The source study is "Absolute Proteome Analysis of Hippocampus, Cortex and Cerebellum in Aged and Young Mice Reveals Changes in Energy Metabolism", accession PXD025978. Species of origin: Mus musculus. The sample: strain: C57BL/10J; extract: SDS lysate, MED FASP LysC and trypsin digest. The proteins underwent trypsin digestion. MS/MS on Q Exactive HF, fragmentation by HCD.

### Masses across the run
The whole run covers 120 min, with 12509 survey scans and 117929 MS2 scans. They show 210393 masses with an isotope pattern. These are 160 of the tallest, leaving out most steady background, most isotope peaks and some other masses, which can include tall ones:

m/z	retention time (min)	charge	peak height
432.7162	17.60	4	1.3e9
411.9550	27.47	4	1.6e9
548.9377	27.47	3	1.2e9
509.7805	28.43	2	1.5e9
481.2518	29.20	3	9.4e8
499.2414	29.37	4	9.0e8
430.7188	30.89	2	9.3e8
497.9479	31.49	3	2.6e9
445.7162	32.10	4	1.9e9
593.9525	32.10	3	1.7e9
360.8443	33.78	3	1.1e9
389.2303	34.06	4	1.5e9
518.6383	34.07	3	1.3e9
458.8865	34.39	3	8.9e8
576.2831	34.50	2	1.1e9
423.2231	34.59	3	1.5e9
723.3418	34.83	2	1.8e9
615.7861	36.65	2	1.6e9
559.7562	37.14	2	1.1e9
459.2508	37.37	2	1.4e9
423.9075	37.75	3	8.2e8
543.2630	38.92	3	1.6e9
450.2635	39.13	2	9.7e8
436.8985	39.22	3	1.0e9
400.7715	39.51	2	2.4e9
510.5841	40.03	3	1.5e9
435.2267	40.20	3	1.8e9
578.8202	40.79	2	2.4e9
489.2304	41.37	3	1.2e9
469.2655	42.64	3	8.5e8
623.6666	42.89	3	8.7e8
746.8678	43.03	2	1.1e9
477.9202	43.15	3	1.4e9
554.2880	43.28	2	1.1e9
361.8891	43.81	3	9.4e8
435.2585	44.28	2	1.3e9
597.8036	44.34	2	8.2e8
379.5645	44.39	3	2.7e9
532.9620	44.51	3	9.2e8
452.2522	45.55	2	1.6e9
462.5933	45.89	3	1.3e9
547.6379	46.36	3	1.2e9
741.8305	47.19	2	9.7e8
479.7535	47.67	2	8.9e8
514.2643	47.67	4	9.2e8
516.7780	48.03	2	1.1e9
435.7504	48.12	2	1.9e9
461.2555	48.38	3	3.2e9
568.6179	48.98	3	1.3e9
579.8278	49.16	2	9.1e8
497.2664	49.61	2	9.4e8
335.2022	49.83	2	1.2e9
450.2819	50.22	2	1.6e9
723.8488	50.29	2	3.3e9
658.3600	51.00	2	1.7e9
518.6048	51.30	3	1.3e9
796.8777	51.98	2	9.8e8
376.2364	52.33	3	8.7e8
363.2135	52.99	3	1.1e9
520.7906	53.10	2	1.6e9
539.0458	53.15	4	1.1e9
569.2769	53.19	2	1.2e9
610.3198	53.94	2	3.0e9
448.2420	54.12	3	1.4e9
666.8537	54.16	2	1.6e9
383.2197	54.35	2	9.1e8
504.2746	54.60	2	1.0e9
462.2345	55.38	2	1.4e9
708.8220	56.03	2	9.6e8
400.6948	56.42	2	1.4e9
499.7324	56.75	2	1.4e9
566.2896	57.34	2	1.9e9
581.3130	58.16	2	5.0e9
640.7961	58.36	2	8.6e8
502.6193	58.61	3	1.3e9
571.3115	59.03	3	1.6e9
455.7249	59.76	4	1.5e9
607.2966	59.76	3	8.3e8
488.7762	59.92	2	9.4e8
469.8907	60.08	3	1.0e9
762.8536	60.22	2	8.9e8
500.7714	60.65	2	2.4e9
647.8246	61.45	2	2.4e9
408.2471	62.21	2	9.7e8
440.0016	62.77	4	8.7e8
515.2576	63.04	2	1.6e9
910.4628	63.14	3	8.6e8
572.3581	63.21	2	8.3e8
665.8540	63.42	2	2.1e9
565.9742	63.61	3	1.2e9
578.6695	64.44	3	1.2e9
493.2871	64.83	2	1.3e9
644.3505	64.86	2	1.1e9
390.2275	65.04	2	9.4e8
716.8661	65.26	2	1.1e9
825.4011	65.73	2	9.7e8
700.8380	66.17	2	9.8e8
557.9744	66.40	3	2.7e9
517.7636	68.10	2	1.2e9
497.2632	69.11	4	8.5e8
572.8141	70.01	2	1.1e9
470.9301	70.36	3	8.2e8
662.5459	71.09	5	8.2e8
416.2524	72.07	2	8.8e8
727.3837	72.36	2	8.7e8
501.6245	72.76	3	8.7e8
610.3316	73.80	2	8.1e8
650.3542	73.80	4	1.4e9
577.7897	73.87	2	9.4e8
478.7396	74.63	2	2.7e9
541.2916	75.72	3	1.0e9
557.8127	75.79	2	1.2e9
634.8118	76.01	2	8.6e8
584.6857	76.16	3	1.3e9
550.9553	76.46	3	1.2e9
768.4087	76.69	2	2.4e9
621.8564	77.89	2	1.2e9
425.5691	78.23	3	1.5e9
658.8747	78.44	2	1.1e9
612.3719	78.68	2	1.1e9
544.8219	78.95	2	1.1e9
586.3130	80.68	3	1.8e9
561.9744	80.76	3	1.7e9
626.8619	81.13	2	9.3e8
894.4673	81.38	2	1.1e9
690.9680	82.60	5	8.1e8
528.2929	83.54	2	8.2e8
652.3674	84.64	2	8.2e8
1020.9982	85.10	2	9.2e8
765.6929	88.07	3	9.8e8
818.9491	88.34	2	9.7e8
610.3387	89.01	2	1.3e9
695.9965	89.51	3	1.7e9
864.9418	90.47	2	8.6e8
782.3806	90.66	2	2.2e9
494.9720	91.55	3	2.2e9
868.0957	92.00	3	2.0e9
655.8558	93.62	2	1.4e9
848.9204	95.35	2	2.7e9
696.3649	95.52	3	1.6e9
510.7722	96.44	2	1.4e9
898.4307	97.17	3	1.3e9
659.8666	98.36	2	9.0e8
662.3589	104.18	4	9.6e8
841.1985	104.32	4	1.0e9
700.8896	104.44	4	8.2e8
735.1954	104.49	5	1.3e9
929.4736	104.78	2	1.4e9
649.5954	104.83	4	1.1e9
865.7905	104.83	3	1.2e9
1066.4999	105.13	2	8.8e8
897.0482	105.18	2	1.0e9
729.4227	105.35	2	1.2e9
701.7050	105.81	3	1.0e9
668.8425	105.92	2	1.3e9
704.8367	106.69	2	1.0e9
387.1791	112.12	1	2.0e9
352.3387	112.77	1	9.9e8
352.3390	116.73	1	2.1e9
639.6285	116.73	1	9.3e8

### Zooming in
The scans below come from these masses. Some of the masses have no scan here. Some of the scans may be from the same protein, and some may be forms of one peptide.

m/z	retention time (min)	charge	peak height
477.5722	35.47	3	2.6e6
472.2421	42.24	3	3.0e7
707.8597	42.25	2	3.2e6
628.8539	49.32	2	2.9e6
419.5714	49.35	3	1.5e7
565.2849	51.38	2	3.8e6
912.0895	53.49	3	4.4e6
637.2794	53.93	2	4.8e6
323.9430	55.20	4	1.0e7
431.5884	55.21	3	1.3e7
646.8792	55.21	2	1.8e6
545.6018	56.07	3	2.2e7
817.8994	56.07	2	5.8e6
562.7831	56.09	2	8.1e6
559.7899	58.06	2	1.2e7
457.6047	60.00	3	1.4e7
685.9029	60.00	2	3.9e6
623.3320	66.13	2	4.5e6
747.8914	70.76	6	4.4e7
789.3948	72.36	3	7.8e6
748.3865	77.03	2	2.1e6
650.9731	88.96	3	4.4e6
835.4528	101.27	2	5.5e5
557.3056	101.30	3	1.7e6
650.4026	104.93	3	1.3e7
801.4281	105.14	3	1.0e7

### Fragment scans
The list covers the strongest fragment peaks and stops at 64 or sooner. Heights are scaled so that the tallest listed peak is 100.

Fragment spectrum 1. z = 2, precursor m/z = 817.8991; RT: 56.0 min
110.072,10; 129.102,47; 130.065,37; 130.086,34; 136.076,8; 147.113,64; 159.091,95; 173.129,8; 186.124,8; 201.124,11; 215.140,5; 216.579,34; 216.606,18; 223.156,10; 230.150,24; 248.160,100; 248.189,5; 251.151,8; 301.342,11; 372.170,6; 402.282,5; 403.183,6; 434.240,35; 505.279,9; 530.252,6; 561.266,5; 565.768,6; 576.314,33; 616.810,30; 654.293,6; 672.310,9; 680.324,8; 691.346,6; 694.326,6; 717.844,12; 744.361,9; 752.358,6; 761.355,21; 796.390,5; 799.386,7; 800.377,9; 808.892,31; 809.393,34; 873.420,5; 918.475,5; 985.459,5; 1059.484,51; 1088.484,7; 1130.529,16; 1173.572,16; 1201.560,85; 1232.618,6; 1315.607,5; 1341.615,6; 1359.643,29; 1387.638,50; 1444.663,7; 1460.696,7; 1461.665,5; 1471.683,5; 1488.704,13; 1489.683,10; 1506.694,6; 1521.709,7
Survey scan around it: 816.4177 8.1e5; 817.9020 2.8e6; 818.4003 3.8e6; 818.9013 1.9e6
Ion assignments:
- 129.102: y1-H2O
- 130.086: y1-NH3
- 147.113: y1
- 159.091: immonium W
- 173.129: a2
- 201.124: b2
- 230.150: y2-H2O
- 248.160: y2
- 403.183: b4
- 434.240: y3
- 505.279: y4
- 530.252: b9²⁺
- 565.768: b10²⁺
- 576.314: y5
- 616.810: y10²⁺
- 691.346: y6
- 694.326: b12²⁺
- 717.844: y12²⁺
- 744.361: y7-H2O
- 752.358: y13-H2O²⁺
- 761.355: y13²⁺
- 808.892: p-H2O²⁺
- 809.393: p-NH3²⁺
- 873.420: b7
- 918.475: y8
- 1059.484: b9
- 1130.529: b10
- 1173.572: a11
- 1201.560: b11
- 1232.618: y10
- 1359.643: a12
- 1387.638: b12
- 1460.696: a13
- 1471.683: b13-NH3
- 1488.704: b13
- 1521.709: y13
Call: ISSDWQRADAAWTK
Assignment confidence: 0.99
Source protein: Leucine-rich PPR motif-containing protein, mitochondrial (Lrpprc, Q6PB66)

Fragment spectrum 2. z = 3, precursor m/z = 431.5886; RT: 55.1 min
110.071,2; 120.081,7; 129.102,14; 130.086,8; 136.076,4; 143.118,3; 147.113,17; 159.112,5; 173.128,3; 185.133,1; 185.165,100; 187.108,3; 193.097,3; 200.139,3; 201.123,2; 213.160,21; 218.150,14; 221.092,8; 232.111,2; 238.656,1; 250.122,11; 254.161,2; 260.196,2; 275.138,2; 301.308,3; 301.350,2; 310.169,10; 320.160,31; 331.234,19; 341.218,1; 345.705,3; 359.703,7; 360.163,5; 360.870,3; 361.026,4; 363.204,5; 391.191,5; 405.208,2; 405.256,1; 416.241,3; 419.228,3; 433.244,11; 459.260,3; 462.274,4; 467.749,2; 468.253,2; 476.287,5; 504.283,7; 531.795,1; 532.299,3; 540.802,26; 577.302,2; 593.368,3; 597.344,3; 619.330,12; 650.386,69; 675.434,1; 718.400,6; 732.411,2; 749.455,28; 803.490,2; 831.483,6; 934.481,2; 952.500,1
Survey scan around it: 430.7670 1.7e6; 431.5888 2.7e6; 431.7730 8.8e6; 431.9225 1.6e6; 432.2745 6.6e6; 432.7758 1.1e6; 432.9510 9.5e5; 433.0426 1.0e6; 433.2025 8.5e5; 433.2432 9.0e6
Ion assignments:
- 110.071: immonium H
- 129.102: y1-H2O
- 130.086: y1-NH3
- 147.113: y1
- 185.165: a2
- 213.160: b2
- 232.111: y2-H2O
- 250.122: y2
- 360.870: y9³⁺
- 363.204: y3
- 416.241: b7²⁺
- 462.274: y4
- 531.795: y9-H2O²⁺
- 540.802: y9²⁺
- 577.302: y5
- 597.344: y10²⁺
- 619.330: internal PRIHD
- 718.400: internal PRIHDV
- 803.490: a7
- 831.483: b7
Call: VLPRIHDVLCK
Assignment confidence: 0.99
Source protein: Leucine-rich PPR motif-containing protein, mitochondrial (Lrpprc, Q6PB66)

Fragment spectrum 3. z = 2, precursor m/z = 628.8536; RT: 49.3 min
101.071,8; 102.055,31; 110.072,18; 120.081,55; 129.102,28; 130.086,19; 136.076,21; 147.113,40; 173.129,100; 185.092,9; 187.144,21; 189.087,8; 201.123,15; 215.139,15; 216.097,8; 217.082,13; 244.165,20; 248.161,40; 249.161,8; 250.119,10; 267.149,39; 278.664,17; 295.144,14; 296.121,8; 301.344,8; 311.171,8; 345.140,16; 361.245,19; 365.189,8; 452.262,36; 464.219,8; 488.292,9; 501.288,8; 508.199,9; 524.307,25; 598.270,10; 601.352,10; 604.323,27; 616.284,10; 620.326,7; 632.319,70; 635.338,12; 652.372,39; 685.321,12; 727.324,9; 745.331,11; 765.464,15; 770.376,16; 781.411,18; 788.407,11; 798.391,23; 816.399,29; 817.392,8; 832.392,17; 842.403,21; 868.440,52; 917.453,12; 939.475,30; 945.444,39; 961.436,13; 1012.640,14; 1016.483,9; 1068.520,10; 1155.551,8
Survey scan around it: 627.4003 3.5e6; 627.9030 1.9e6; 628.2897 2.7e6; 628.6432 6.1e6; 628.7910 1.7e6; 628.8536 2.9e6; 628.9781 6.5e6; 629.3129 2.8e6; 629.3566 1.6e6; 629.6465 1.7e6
Ion assignments:
- 110.072: immonium H
- 129.102: y1-H2O
- 130.086: y1-NH3
- 136.076: immonium Y
- 147.113: y1
- 187.144: a2
- 215.139: b2
- 311.171: b3-H2O
- 452.262: y4
- 652.372: y6
- 765.464: y7
Call: ITNYLTVPAHK
Assignment confidence: 0.99
Source protein: Sodium/hydrogen exchanger 1 (Slc9a1, Q61165)

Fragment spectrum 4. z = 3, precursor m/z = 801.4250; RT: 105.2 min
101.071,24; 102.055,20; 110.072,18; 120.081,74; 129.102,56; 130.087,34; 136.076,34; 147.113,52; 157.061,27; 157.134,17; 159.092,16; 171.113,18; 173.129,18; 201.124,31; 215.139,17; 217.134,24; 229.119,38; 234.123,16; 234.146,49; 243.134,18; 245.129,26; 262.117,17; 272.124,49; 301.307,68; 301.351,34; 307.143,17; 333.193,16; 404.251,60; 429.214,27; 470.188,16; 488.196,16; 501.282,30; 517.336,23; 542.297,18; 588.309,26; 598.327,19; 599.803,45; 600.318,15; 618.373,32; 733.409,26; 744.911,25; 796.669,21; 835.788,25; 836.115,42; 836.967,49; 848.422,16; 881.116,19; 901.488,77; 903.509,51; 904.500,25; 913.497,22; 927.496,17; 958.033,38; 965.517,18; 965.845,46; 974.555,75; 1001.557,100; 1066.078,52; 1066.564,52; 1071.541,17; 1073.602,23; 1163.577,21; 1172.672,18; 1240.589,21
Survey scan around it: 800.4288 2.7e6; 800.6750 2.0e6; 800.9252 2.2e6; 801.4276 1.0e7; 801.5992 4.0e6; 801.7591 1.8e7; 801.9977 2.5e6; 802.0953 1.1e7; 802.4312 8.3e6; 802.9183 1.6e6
Ion assignments:
- 101.071: immonium Q
- 102.055: immonium E
- 129.102: y1-H2O
- 130.087: y1-NH3
- 147.113: y1
- 171.113: internal VA
- 173.129: internal SI-CO
- 201.124: internal SI
- 215.139: internal TI
- 229.119: internal VE
- 234.146: y2
- 243.134: internal IE
- 272.124: b3
- 404.251: y4
- 470.188: b5-H2O
- 488.196: b5
- 517.336: y5
- 599.803: b11²⁺
- 618.373: y6
- 733.409: y7
- 744.911: y14²⁺
- 836.967: y16²⁺
- 901.488: y17²⁺
- 903.509: y9
- 958.033: y18²⁺
- 974.555: y10
- 1001.557: y19²⁺
- 1066.078: y20²⁺
- 1073.602: y11
Call: GDVESIEAIQRMVAGLDTIGLSK
Assignment confidence: 0.99
Source protein: Leucine-rich PPR motif-containing protein, mitochondrial (Lrpprc, Q6PB66)

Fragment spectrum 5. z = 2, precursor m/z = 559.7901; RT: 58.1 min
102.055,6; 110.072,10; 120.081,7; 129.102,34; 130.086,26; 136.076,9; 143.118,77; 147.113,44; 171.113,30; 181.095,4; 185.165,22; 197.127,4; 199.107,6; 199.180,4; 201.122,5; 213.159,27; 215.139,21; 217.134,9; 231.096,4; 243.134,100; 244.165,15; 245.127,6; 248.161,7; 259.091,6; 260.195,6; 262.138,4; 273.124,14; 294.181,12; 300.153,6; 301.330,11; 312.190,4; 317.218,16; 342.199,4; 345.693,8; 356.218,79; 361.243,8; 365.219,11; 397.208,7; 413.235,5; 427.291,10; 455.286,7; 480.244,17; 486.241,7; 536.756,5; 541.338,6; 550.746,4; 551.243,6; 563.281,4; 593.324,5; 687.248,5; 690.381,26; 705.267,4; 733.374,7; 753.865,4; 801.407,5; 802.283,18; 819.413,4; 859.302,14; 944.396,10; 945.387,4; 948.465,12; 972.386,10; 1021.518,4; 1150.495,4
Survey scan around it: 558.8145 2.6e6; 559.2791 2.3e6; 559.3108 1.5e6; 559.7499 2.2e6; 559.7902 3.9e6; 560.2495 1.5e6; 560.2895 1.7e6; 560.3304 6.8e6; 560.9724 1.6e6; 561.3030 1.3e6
Ion assignments: none
Call: none found

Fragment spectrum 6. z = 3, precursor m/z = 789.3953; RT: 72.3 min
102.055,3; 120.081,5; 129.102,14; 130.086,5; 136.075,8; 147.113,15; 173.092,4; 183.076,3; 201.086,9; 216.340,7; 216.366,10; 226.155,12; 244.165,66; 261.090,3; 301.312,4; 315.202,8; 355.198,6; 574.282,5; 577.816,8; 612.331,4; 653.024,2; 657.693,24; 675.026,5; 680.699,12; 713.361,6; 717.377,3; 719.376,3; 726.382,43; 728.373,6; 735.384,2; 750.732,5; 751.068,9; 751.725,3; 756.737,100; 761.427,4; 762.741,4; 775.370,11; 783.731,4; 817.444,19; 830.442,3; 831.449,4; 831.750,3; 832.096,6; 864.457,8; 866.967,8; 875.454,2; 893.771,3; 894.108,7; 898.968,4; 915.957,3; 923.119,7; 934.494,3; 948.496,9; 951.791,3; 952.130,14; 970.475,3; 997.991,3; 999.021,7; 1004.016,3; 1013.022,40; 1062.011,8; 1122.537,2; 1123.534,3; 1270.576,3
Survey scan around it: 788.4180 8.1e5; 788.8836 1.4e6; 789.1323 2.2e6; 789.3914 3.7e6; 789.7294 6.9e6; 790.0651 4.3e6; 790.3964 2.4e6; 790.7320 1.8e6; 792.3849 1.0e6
Ion assignments:
- 102.055: immonium E
- 129.102: y1-H2O
- 130.086: y1-NH3
- 136.075: immonium Y
- 147.113: y1
- 226.155: y2-H2O
- 244.165: y2
- 355.198: y3-H2O
- 574.282: internal PLAYE
- 657.693: y18³⁺
- 713.361: y19³⁺
- 726.382: b14-H3PO4²⁺
- 756.737: p-H3PO4³⁺
- 775.370: b14²⁺
- 817.444: y7
- 830.442: y15²⁺
- 831.449: b16-H3PO4²⁺
- 866.967: b17-H3PO4²⁺
- 915.957: b17²⁺
- 948.496: b18-H3PO4²⁺
- 1013.022: b19-H3PO4²⁺
- 1062.011: b19²⁺
Call: LDS(ph)PTLSRARIGSDPLAYEPK
Assignment confidence: 0.65
Lower-ranked matches: LDSPT(ph)LSRARIGSDPLAYEPK (0.05)
Source protein: Sodium/hydrogen exchanger 1 (Slc9a1, Q61165), if the peptide is right

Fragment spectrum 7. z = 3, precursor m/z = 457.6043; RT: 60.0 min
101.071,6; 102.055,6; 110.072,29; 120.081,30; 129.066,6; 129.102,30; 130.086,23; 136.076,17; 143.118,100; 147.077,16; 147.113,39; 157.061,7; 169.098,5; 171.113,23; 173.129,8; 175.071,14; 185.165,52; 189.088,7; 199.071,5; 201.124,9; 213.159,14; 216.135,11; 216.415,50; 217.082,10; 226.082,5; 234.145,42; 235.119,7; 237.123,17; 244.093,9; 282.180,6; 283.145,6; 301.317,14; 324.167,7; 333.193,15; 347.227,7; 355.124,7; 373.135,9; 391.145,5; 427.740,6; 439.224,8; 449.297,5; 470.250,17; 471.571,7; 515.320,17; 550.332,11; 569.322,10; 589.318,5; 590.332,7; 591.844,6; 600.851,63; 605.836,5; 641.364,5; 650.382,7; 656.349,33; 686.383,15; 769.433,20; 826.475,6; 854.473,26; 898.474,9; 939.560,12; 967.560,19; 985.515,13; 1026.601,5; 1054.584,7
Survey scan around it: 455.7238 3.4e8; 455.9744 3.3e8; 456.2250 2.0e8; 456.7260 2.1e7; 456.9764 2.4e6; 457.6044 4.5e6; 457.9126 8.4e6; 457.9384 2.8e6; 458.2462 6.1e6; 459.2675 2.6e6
Ion assignments:
- 129.102: y1-H2O
- 130.086: y1-NH3
- 143.118: a2
- 147.113: y1
- 171.113: b2
- 201.124: y4-NH3²⁺
- 216.135: y2-H2O
- 234.145: y2
- 282.180: internal LPA
- 347.227: y3
- 449.297: y8²⁺
- 515.320: y5
- 550.332: y10²⁺
- 591.844: y11-H2O²⁺
- 600.851: y11²⁺
- 650.382: y12²⁺
Call: AVTSDRILPALSK
Assignment confidence: 0.99
Source protein: Sodium/hydrogen exchanger 1 (Slc9a1, Q61165)
Likely also present: VLSSSEISVHWK, 3+, precursor 457.91. Ions: b2 213.159, y2 333.193, y3 470.250, y4 569.322, y5 656.349, y6 769.433, y7 898.474, y8 985.515

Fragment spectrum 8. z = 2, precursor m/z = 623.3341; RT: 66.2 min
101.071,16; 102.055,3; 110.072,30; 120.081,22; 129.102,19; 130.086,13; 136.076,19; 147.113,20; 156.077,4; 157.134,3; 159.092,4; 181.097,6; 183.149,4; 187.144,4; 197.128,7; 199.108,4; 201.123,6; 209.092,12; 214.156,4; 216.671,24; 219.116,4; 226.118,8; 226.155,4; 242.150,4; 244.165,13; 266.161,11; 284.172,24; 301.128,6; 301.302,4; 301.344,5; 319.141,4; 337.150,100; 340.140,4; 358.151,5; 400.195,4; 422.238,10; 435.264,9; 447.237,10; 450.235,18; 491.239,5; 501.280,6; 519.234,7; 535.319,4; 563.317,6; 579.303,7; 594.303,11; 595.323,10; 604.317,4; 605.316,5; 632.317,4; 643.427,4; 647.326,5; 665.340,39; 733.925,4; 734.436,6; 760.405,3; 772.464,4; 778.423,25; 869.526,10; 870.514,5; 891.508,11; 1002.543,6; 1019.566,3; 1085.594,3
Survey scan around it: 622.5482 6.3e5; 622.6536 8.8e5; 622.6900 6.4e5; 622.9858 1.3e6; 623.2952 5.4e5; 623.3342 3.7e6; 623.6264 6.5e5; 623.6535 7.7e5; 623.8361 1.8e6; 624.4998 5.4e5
Ion assignments:
- 101.071: immonium Q
- 102.055: a1
- 110.072: immonium H
- 120.081: immonium F
- 129.102: y1-H2O
- 130.086: y1-NH3
- 136.076: immonium Y
- 147.113: y1
- 199.108: a2
- 209.092: b2-H2O
- 214.156: internal QL-CO
- 226.118: internal PQ
- 242.150: internal QL
- 266.161: y2-H2O
- 284.172: y2
- 301.128: internal YH
- 337.150: b3-H2O
- 447.237: y3
- 450.235: b4-H2O
- 519.234: internal AFYH
- 563.317: b5-H2O
- 594.303: y4
- 665.340: y5
- 778.423: y6
- 891.508: y7
- 1002.543: y8-NH3
- 1019.566: y8
Call: EPQLIAFYHK
Assignment confidence: 0.99
Source protein: Sodium/hydrogen exchanger 1 (Slc9a1, Q61165)

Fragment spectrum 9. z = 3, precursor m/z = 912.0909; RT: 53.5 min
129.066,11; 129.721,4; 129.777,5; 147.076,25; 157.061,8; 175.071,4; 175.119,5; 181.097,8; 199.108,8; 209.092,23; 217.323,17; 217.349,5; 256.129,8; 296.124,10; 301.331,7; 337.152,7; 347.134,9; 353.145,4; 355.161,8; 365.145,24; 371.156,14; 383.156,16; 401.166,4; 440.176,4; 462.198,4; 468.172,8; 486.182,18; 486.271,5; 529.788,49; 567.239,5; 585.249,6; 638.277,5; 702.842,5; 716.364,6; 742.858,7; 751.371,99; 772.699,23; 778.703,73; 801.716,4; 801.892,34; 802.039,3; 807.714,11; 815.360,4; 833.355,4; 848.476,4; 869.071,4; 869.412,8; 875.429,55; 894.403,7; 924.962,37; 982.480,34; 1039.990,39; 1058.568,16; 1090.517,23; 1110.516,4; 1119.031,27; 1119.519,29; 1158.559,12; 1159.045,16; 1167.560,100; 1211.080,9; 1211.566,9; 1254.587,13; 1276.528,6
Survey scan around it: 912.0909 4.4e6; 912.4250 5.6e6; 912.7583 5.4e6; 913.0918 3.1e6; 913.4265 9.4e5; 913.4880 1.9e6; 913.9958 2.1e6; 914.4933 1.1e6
Ion assignments:
- 147.076: internal SS-CO
- 157.061: internal SS-H2O
- 175.071: internal SS
- 175.119: y1
- 199.108: a2
- 209.092: b2-H2O
- 256.129: internal PGT
- 296.124: b3-H2O
- 371.156: internal PGTD
- 383.156: b4-H2O
- 401.166: b4
- 486.182: internal PGTDD
- 486.271: y8²⁺
- 529.788: y9²⁺
- 585.249: internal PGTDDV
- 638.277: b7-H2O
- 702.842: y13²⁺
- 742.858: y14-NH3²⁺
- 751.371: y14²⁺
- 801.892: y15²⁺
- 807.714: y23³⁺
- 869.071: y25³⁺
- 869.412: y25³⁺ iso1
- 875.429: y16²⁺
- 924.962: y17²⁺
- 982.480: y18²⁺
- 1039.990: y19²⁺
- 1058.568: y9
- 1090.517: y20²⁺
- 1110.516: y21-NH3²⁺
- 1119.031: y21²⁺
- 1158.559: y22-H2O²⁺
- 1159.045: y22-NH3²⁺
- 1167.560: y22²⁺
- 1211.080: y23²⁺
- 1254.587: y24²⁺
Call: EPSSPGTDDVFTPGSSDSPSSQRIQR
Assignment confidence: 0.99
Source protein: Sodium/hydrogen exchanger 1 (Slc9a1, Q61165)

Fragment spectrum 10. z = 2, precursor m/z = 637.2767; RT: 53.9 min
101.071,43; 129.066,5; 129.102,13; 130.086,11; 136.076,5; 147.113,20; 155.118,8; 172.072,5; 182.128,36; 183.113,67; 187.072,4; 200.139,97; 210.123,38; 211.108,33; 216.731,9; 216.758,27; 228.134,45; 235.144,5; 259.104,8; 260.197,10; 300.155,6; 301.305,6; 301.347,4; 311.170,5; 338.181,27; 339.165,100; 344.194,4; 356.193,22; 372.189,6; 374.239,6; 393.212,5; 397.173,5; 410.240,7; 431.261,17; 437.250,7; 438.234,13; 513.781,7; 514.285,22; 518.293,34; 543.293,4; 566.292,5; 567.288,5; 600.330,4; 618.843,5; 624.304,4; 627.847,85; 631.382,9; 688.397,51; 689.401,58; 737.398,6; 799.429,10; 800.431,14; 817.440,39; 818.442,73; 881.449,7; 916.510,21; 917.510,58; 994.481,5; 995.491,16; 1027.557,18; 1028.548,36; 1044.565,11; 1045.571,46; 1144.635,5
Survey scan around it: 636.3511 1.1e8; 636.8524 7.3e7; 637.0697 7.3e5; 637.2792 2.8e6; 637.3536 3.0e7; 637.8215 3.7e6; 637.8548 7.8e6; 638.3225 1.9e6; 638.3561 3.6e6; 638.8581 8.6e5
Ion assignments: none
Call: no confident match

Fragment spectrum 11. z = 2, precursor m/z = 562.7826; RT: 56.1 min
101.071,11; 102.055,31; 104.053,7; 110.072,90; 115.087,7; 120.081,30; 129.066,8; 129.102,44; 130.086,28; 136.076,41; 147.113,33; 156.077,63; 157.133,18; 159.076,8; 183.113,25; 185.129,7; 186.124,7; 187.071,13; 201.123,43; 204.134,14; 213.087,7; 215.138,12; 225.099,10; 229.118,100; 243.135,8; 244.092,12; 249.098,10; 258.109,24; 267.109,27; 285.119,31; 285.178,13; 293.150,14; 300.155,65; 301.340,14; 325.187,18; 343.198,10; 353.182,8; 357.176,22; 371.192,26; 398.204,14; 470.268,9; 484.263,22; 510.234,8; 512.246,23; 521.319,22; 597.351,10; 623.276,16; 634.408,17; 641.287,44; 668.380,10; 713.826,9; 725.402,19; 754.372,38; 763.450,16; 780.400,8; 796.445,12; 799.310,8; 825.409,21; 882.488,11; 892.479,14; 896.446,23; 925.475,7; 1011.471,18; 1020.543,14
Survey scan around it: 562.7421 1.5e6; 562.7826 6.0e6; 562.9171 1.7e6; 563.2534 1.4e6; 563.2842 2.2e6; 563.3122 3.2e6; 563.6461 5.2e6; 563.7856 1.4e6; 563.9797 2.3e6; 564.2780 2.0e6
Ion assignments:
- 102.055: immonium E
- 110.072: immonium H
- 156.077: y1
- 157.133: internal AI-CO
- 159.076: internal DA-CO
- 185.129: internal AI
- 187.071: internal DA
- 201.123: a2
- 215.138: internal IE-CO
- 229.118: b2
- 243.135: internal IE
- 244.092: internal EN
- 258.109: internal DAA
- 267.109: y2-H2O
- 285.119: y2
- 300.155: b3
- 343.198: a4
- 353.182: b4-H2O
- 357.176: internal IEN
- 371.192: b4
- 398.204: y3
- 512.246: y4
- 623.276: y5-H2O
- 641.287: y5
- 754.372: y6
- 825.409: y7
- 896.446: y8
- 1011.471: y9
Call: LDAAIENIEH
Assignment confidence: 0.99
Source protein: Leucine-rich PPR motif-containing protein, mitochondrial (Lrpprc, Q6PB66)

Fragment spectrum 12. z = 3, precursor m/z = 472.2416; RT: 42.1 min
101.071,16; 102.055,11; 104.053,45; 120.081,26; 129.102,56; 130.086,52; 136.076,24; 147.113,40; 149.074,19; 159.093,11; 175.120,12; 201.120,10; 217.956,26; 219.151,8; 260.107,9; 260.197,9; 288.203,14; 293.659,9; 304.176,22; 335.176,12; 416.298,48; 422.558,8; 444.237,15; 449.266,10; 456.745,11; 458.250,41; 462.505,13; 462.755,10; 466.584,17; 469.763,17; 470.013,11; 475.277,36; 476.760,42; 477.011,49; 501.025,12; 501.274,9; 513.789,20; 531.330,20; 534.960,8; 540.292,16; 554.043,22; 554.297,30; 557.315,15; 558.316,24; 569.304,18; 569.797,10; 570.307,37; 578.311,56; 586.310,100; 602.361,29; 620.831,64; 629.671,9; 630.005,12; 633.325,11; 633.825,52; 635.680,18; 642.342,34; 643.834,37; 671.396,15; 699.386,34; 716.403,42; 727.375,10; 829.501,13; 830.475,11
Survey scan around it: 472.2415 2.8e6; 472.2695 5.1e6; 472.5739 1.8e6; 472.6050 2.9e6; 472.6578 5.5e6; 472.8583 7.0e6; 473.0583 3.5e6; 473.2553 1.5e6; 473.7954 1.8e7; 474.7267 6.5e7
Ion assignments:
- 101.071: immonium Q
- 102.055: immonium E
- 104.053: immonium M
- 175.120: y1
- 260.107: b2
- 449.266: y7²⁺
- 513.789: y8²⁺
- 540.292: y4-NH3
- 557.315: y4
- 569.304: y9-H2O²⁺
- 569.797: y9-NH3²⁺
- 578.311: y9²⁺
- 633.825: y10-NH3²⁺
- 642.342: y10²⁺
Call: MQEENIIPRER
Assignment confidence: 0.99
Source protein: Leucine-rich PPR motif-containing protein, mitochondrial (Lrpprc, Q6PB66)

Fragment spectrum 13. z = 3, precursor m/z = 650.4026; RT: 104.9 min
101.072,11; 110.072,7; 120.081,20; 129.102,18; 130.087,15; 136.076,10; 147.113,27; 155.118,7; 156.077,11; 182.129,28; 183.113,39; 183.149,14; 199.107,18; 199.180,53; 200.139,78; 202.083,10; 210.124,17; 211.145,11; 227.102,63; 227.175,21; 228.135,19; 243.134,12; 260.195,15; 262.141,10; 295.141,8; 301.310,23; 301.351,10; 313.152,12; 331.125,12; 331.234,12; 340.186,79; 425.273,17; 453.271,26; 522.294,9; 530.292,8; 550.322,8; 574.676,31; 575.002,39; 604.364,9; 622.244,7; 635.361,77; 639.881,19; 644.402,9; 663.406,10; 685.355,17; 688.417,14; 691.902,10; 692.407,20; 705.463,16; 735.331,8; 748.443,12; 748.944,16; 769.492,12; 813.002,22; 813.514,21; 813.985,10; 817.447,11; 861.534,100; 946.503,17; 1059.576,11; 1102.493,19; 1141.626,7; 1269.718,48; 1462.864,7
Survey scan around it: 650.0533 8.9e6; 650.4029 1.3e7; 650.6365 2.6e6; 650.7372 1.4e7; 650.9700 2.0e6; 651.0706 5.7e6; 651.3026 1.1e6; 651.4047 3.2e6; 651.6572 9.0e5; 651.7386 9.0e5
Ion assignments:
- 101.072: a1
- 129.102: y1-H2O
- 130.087: y1-NH3
- 147.113: y1
- 200.139: a2
- 210.124: b2-H2O
- 228.135: b2
- 260.195: y2
- 295.141: internal PSQ-H2O
- 313.152: internal PSQ
- 331.234: y3
- 644.402: p-H2O³⁺
- 705.463: y13²⁺
- 769.492: y14²⁺
- 813.002: y15²⁺
- 861.534: y16²⁺
Call: QVPSQIAVTRLIQALALK
Assignment confidence: 0.90
Source protein: Leucine-rich PPR motif-containing protein, mitochondrial (Lrpprc, Q6PB66)

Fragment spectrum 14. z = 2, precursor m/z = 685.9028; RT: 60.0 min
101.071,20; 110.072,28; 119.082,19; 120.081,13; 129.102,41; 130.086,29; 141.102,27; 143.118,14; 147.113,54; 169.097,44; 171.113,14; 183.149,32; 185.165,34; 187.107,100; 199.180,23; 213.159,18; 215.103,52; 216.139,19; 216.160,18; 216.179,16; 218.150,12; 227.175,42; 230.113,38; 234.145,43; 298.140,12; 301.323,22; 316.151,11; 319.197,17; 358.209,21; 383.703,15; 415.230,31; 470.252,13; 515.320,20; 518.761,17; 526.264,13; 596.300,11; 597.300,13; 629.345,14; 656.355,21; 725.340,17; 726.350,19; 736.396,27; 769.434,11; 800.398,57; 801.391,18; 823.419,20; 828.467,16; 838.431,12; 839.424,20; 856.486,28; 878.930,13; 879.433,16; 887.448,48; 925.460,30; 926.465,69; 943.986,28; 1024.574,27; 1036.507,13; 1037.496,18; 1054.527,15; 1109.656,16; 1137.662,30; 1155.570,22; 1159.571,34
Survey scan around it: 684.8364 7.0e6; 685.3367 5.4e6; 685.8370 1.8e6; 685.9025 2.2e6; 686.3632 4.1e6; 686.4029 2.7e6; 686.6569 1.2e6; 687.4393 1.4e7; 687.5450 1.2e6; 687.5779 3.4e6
Same neutral mass as scan 7, in a different charge state and at about the same time. Recurring here: that scan's b2, y1, y2 and y5.
Ion assignments:
- 129.102: y1-H2O
- 130.086: y1-NH3
- 143.118: a2
- 147.113: y1
- 171.113: b2
- 234.145: y2
- 515.320: y5
- 856.486: b8
- 1024.574: b10
- 1137.662: b11
Call: AVTSDRILPALSK
Assignment confidence: 0.90
Source protein: Sodium/hydrogen exchanger 1 (Slc9a1, Q61165)
Likely also present: DVTQSLENYTAK, 2+, precursor 684.84. Ions: b2 215.103, y2 218.150, b3 316.151, y3 319.197, y5 596.300, y7 838.431, y8 925.460

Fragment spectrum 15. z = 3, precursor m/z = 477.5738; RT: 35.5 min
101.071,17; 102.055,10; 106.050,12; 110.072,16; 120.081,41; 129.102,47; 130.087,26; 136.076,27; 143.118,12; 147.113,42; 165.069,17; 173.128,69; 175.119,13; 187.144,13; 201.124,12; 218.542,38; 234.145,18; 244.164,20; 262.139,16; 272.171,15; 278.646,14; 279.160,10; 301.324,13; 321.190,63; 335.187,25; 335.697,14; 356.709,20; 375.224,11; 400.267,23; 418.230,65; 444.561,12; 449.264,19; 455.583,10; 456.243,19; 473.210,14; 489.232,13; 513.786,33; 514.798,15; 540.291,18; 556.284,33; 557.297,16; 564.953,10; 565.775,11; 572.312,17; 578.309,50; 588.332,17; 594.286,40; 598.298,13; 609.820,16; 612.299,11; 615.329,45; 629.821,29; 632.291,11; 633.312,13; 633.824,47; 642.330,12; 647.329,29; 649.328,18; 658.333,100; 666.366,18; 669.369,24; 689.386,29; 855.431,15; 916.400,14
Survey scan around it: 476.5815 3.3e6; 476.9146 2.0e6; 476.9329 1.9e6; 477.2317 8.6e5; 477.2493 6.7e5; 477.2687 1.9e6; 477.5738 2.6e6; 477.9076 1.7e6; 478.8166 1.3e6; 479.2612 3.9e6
Relative to scan 12, the neutral mass is about 16.00 Da heavier. The peaks in common include that scan's y1, y7²⁺, y8²⁺, y9²⁺ and y10²⁺.
Ion assignments:
- 101.071: immonium Q
- 102.055: immonium E
- 175.119: y1
- 279.160: y4²⁺
- 335.697: y5²⁺
- 449.264: y7²⁺
- 513.786: y8²⁺
- 540.291: y4-NH3
- 578.309: y9²⁺
- 633.824: y10-NH3²⁺
- 642.330: y10²⁺
Call: M(ox)QEENIIPRER
Assignment confidence: 0.90
Source protein: Leucine-rich PPR motif-containing protein, mitochondrial (Lrpprc, Q6PB66)

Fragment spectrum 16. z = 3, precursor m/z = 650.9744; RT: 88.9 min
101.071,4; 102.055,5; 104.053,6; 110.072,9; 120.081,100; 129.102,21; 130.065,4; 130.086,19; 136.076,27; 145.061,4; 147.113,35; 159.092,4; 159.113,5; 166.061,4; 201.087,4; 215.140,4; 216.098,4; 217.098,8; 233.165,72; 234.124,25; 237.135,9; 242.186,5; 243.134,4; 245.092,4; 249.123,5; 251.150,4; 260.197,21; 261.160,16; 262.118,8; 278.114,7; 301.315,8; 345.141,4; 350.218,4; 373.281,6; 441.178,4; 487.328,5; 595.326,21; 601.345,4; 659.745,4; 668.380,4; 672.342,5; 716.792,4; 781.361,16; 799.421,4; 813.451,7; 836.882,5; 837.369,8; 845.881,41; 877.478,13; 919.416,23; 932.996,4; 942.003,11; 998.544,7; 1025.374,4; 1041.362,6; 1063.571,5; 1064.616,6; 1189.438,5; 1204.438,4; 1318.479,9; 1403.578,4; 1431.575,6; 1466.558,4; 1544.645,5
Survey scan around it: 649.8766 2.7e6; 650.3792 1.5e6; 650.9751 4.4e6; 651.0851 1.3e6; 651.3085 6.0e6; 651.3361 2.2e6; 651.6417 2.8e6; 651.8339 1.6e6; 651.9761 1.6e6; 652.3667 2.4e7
Ion assignments:
- 101.071: immonium Q
- 102.055: immonium E
- 104.053: immonium M
- 120.081: immonium F
- 129.102: y1-H2O
- 130.086: y1-NH3
- 136.076: immonium Y
- 147.113: y1
- 233.165: a2
- 242.186: y2-H2O
- 260.197: y2
- 261.160: b2
- 278.114: internal YN
- 373.281: y3
- 441.178: internal YYN
- 487.328: y4
- 672.342: y10²⁺
- 781.361: y12²⁺
- 813.451: y6
- 836.882: y13-H2O²⁺
- 845.881: y13²⁺
- 919.416: y14²⁺
Call: LFECDRDQMYYNLLK
Assignment confidence: 0.99
Source protein: Leucine-rich PPR motif-containing protein, mitochondrial (Lrpprc, Q6PB66)

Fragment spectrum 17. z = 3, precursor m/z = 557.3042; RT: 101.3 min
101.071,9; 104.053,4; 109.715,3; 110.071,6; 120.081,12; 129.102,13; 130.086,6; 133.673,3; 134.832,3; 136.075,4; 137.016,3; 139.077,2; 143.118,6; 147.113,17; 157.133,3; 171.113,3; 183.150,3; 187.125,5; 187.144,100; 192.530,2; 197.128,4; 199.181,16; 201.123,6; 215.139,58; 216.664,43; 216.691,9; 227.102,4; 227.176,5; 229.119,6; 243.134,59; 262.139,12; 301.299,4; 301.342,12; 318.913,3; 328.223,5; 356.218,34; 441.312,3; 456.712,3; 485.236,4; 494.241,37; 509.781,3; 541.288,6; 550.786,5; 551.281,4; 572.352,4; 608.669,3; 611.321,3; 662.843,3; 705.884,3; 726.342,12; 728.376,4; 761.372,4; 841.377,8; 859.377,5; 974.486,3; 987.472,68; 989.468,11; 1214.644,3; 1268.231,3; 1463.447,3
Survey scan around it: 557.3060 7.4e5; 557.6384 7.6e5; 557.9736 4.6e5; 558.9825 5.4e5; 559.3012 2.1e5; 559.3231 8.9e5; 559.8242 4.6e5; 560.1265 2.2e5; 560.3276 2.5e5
Ion assignments:
- 129.102: y1-H2O
- 130.086: y1-NH3
- 147.113: y1
- 187.144: a2
- 197.128: b2-H2O
- 199.181: internal LL-CO
- 215.139: b2
- 227.102: internal PE
- 227.176: internal LL
- 243.134: internal LE
- 262.139: y2
- 328.223: b3
- 356.218: internal LLE
- 485.236: y8-H2O²⁺
- 494.241: y8²⁺
- 550.786: y9²⁺
- 662.843: y11-H2O²⁺
- 726.342: internal PELRDN(deam)
- 761.372: y6
- 987.472: y8
Call: TLLELIPELRDN(deam)DK
Assignment confidence: 0.95
Source protein: Leucine-rich PPR motif-containing protein, mitochondrial (Lrpprc, Q6PB66)

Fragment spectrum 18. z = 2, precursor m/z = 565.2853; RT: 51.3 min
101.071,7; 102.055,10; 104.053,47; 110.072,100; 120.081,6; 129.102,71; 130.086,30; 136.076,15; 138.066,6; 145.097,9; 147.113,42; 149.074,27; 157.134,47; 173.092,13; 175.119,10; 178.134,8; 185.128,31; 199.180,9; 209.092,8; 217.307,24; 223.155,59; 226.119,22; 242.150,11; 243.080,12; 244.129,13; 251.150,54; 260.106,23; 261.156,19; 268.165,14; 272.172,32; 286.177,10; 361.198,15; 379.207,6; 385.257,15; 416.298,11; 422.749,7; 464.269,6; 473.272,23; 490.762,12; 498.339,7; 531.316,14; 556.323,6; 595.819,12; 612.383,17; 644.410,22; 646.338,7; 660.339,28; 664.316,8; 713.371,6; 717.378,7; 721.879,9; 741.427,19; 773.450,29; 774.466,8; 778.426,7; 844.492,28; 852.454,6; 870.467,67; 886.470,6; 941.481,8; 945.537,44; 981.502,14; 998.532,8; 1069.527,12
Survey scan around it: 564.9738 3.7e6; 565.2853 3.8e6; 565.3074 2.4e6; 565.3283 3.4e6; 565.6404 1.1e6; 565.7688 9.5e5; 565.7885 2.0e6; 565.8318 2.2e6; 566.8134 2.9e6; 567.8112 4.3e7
Compared with scan 12, this peptide measures about 285.15 Da lighter. Recurring here: that scan's b2 and y1. Shifted by that mass: that scan's y4 to 272.172 (y2 here).
Ion assignments:
- 101.071: immonium Q
- 102.055: immonium E
- 104.053: immonium M
- 175.119: y1
- 243.080: b2-NH3
- 260.106: b2
- 272.172: y2
- 385.257: y3
- 490.762: y8-H2O²⁺
- 498.339: y4
- 612.383: y5
- 741.427: y6
- 852.454: y7-H2O
- 870.467: y7
- 981.502: y8-NH3
- 998.532: y8
Call: MQEENIIPR
Assignment confidence: 0.99
Source protein: Leucine-rich PPR motif-containing protein, mitochondrial (Lrpprc, Q6PB66)
Likely also present: ALTAEIDRLK, 2+, precursor 565.33. Ions: y1 147.113, b2 185.128, b3 286.177, y3 416.298, y5 644.410, y6 773.450, y7 844.492, y8 945.537

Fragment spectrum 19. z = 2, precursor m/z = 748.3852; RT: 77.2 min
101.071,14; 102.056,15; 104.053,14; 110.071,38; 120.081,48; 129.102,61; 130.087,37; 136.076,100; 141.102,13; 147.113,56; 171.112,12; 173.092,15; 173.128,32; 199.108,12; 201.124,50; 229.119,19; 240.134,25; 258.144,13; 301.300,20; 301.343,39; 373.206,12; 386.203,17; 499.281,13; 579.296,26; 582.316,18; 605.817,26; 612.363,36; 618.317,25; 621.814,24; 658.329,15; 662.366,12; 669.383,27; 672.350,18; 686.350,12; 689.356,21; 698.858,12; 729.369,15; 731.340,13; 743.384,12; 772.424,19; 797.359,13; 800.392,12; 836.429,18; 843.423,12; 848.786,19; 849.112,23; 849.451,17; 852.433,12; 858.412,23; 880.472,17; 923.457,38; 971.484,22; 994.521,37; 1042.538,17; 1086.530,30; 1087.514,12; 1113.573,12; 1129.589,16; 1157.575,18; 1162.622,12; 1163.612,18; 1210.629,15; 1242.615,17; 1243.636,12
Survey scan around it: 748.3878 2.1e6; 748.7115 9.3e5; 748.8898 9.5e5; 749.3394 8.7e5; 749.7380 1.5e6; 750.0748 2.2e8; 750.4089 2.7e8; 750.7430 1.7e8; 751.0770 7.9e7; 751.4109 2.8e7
Ion assignments:
- 102.056: immonium E
- 110.071: immonium H
- 129.102: y1-H2O
- 130.087: y1-NH3
- 147.113: y1
- 240.134: internal PAA
- 258.144: a3
- 605.817: y12²⁺
- 658.329: y6
- 662.366: y13²⁺
- 729.369: y7
- 858.412: y8
- 971.484: y9
- 1042.538: y10
- 1113.573: y11
- 1210.629: y12
Call: GDLPAALEASIACHK
Assignment confidence: 0.99
Source protein: Leucine-rich PPR motif-containing protein, mitochondrial (Lrpprc, Q6PB66)

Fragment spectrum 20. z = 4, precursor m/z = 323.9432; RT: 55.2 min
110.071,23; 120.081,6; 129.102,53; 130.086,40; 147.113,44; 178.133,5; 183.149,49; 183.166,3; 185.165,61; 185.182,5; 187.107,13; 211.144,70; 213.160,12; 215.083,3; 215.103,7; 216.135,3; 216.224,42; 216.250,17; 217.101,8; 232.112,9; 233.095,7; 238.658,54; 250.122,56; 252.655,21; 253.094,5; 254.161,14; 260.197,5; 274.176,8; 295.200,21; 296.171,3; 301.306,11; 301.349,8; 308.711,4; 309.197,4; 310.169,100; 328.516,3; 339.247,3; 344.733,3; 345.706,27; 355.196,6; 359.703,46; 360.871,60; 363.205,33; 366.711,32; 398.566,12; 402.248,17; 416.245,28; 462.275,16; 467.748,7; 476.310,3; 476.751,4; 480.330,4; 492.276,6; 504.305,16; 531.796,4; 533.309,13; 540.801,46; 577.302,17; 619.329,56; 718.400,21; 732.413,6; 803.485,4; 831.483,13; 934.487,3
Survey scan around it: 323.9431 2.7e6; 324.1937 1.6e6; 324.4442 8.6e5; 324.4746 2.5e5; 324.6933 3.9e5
The same neutral mass as scan 2, in a different charge state and at about the same time. Shared peaks include scan 2's b7²⁺, y1, y2, y3, y4, y5, y9²⁺ and y9³⁺.
Ion assignments:
- 110.071: immonium H
- 129.102: y1-H2O
- 130.086: y1-NH3
- 147.113: y1
- 185.165: a2
- 213.160: b2
- 232.112: y2-H2O
- 233.095: y2-NH3
- 250.122: y2
- 328.516: y8³⁺
- 360.871: y9³⁺
- 363.205: y3
- 398.566: y10³⁺
- 416.245: b7²⁺
- 462.275: y4
- 480.330: internal LPRI
- 492.276: y8²⁺
- 504.305: internal PRIH
- 531.796: y9-H2O²⁺
- 540.801: y9²⁺
- 577.302: y5
- 619.329: internal PRIHD
- 718.400: internal PRIHDV
- 803.485: a7
- 831.483: b7
Call: VLPRIHDVLCK
Assignment confidence: 0.99
Source protein: Leucine-rich PPR motif-containing protein, mitochondrial (Lrpprc, Q6PB66)

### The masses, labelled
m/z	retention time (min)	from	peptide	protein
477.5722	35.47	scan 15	M(ox)QEENIIPRER	Lrpprc
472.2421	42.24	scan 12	MQEENIIPRER	Lrpprc
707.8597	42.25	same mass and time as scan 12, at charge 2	MQEENIIPRER	Lrpprc
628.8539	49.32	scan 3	ITNYLTVPAHK	Slc9a1
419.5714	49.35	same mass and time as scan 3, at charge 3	ITNYLTVPAHK	Slc9a1
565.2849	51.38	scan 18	MQEENIIPR	Lrpprc
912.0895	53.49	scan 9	EPSSPGTDDVFTPGSSDSPSSQRIQR	Slc9a1
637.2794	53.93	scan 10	no label	-
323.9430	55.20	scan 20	VLPRIHDVLCK	Lrpprc
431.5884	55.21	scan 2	VLPRIHDVLCK	Lrpprc
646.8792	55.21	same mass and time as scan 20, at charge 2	VLPRIHDVLCK	Lrpprc
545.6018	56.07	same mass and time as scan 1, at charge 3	ISSDWQRADAAWTK	Lrpprc
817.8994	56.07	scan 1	ISSDWQRADAAWTK	Lrpprc
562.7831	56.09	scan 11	LDAAIENIEH	Lrpprc
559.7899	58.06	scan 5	no label	-
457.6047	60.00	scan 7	AVTSDRILPALSK	Slc9a1
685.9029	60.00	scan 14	AVTSDRILPALSK	Slc9a1
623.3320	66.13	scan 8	EPQLIAFYHK	Slc9a1
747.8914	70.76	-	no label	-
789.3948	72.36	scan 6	LDS(ph)PTLSRARIGSDPLAYEPK (uncertain)	Slc9a1, if the peptide is right
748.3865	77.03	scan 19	GDLPAALEASIACHK	Lrpprc
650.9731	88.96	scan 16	LFECDRDQMYYNLLK	Lrpprc
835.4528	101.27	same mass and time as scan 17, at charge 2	TLLELIPELRDN(deam)DK	Lrpprc
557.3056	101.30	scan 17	TLLELIPELRDN(deam)DK	Lrpprc
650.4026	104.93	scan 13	QVPSQIAVTRLIQALALK	Lrpprc
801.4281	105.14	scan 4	GDVESIEAIQRMVAGLDTIGLSK	Lrpprc

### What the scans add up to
- Scans 1, 2, 4, 11, 12, 13, 15, 16, 17, 18, 19 and 20: 10 peptides of Leucine-rich PPR motif-containing protein, mitochondrial (Lrpprc, Q6PB66). These scans cover residues 835-849, 853-863, 948-962, 966-990, 1134-1174, 1191-1200 and 1304-1317 of its 1392 residues.
- Scans 3, 7, 8, 9 and 14: 4 peptides of Sodium/hydrogen exchanger 1 (Slc9a1, Q61165). These scans cover residues 574-583, 617-629, 684-694 and 773-798 of its 820 residues. Scan 6 may belong here too.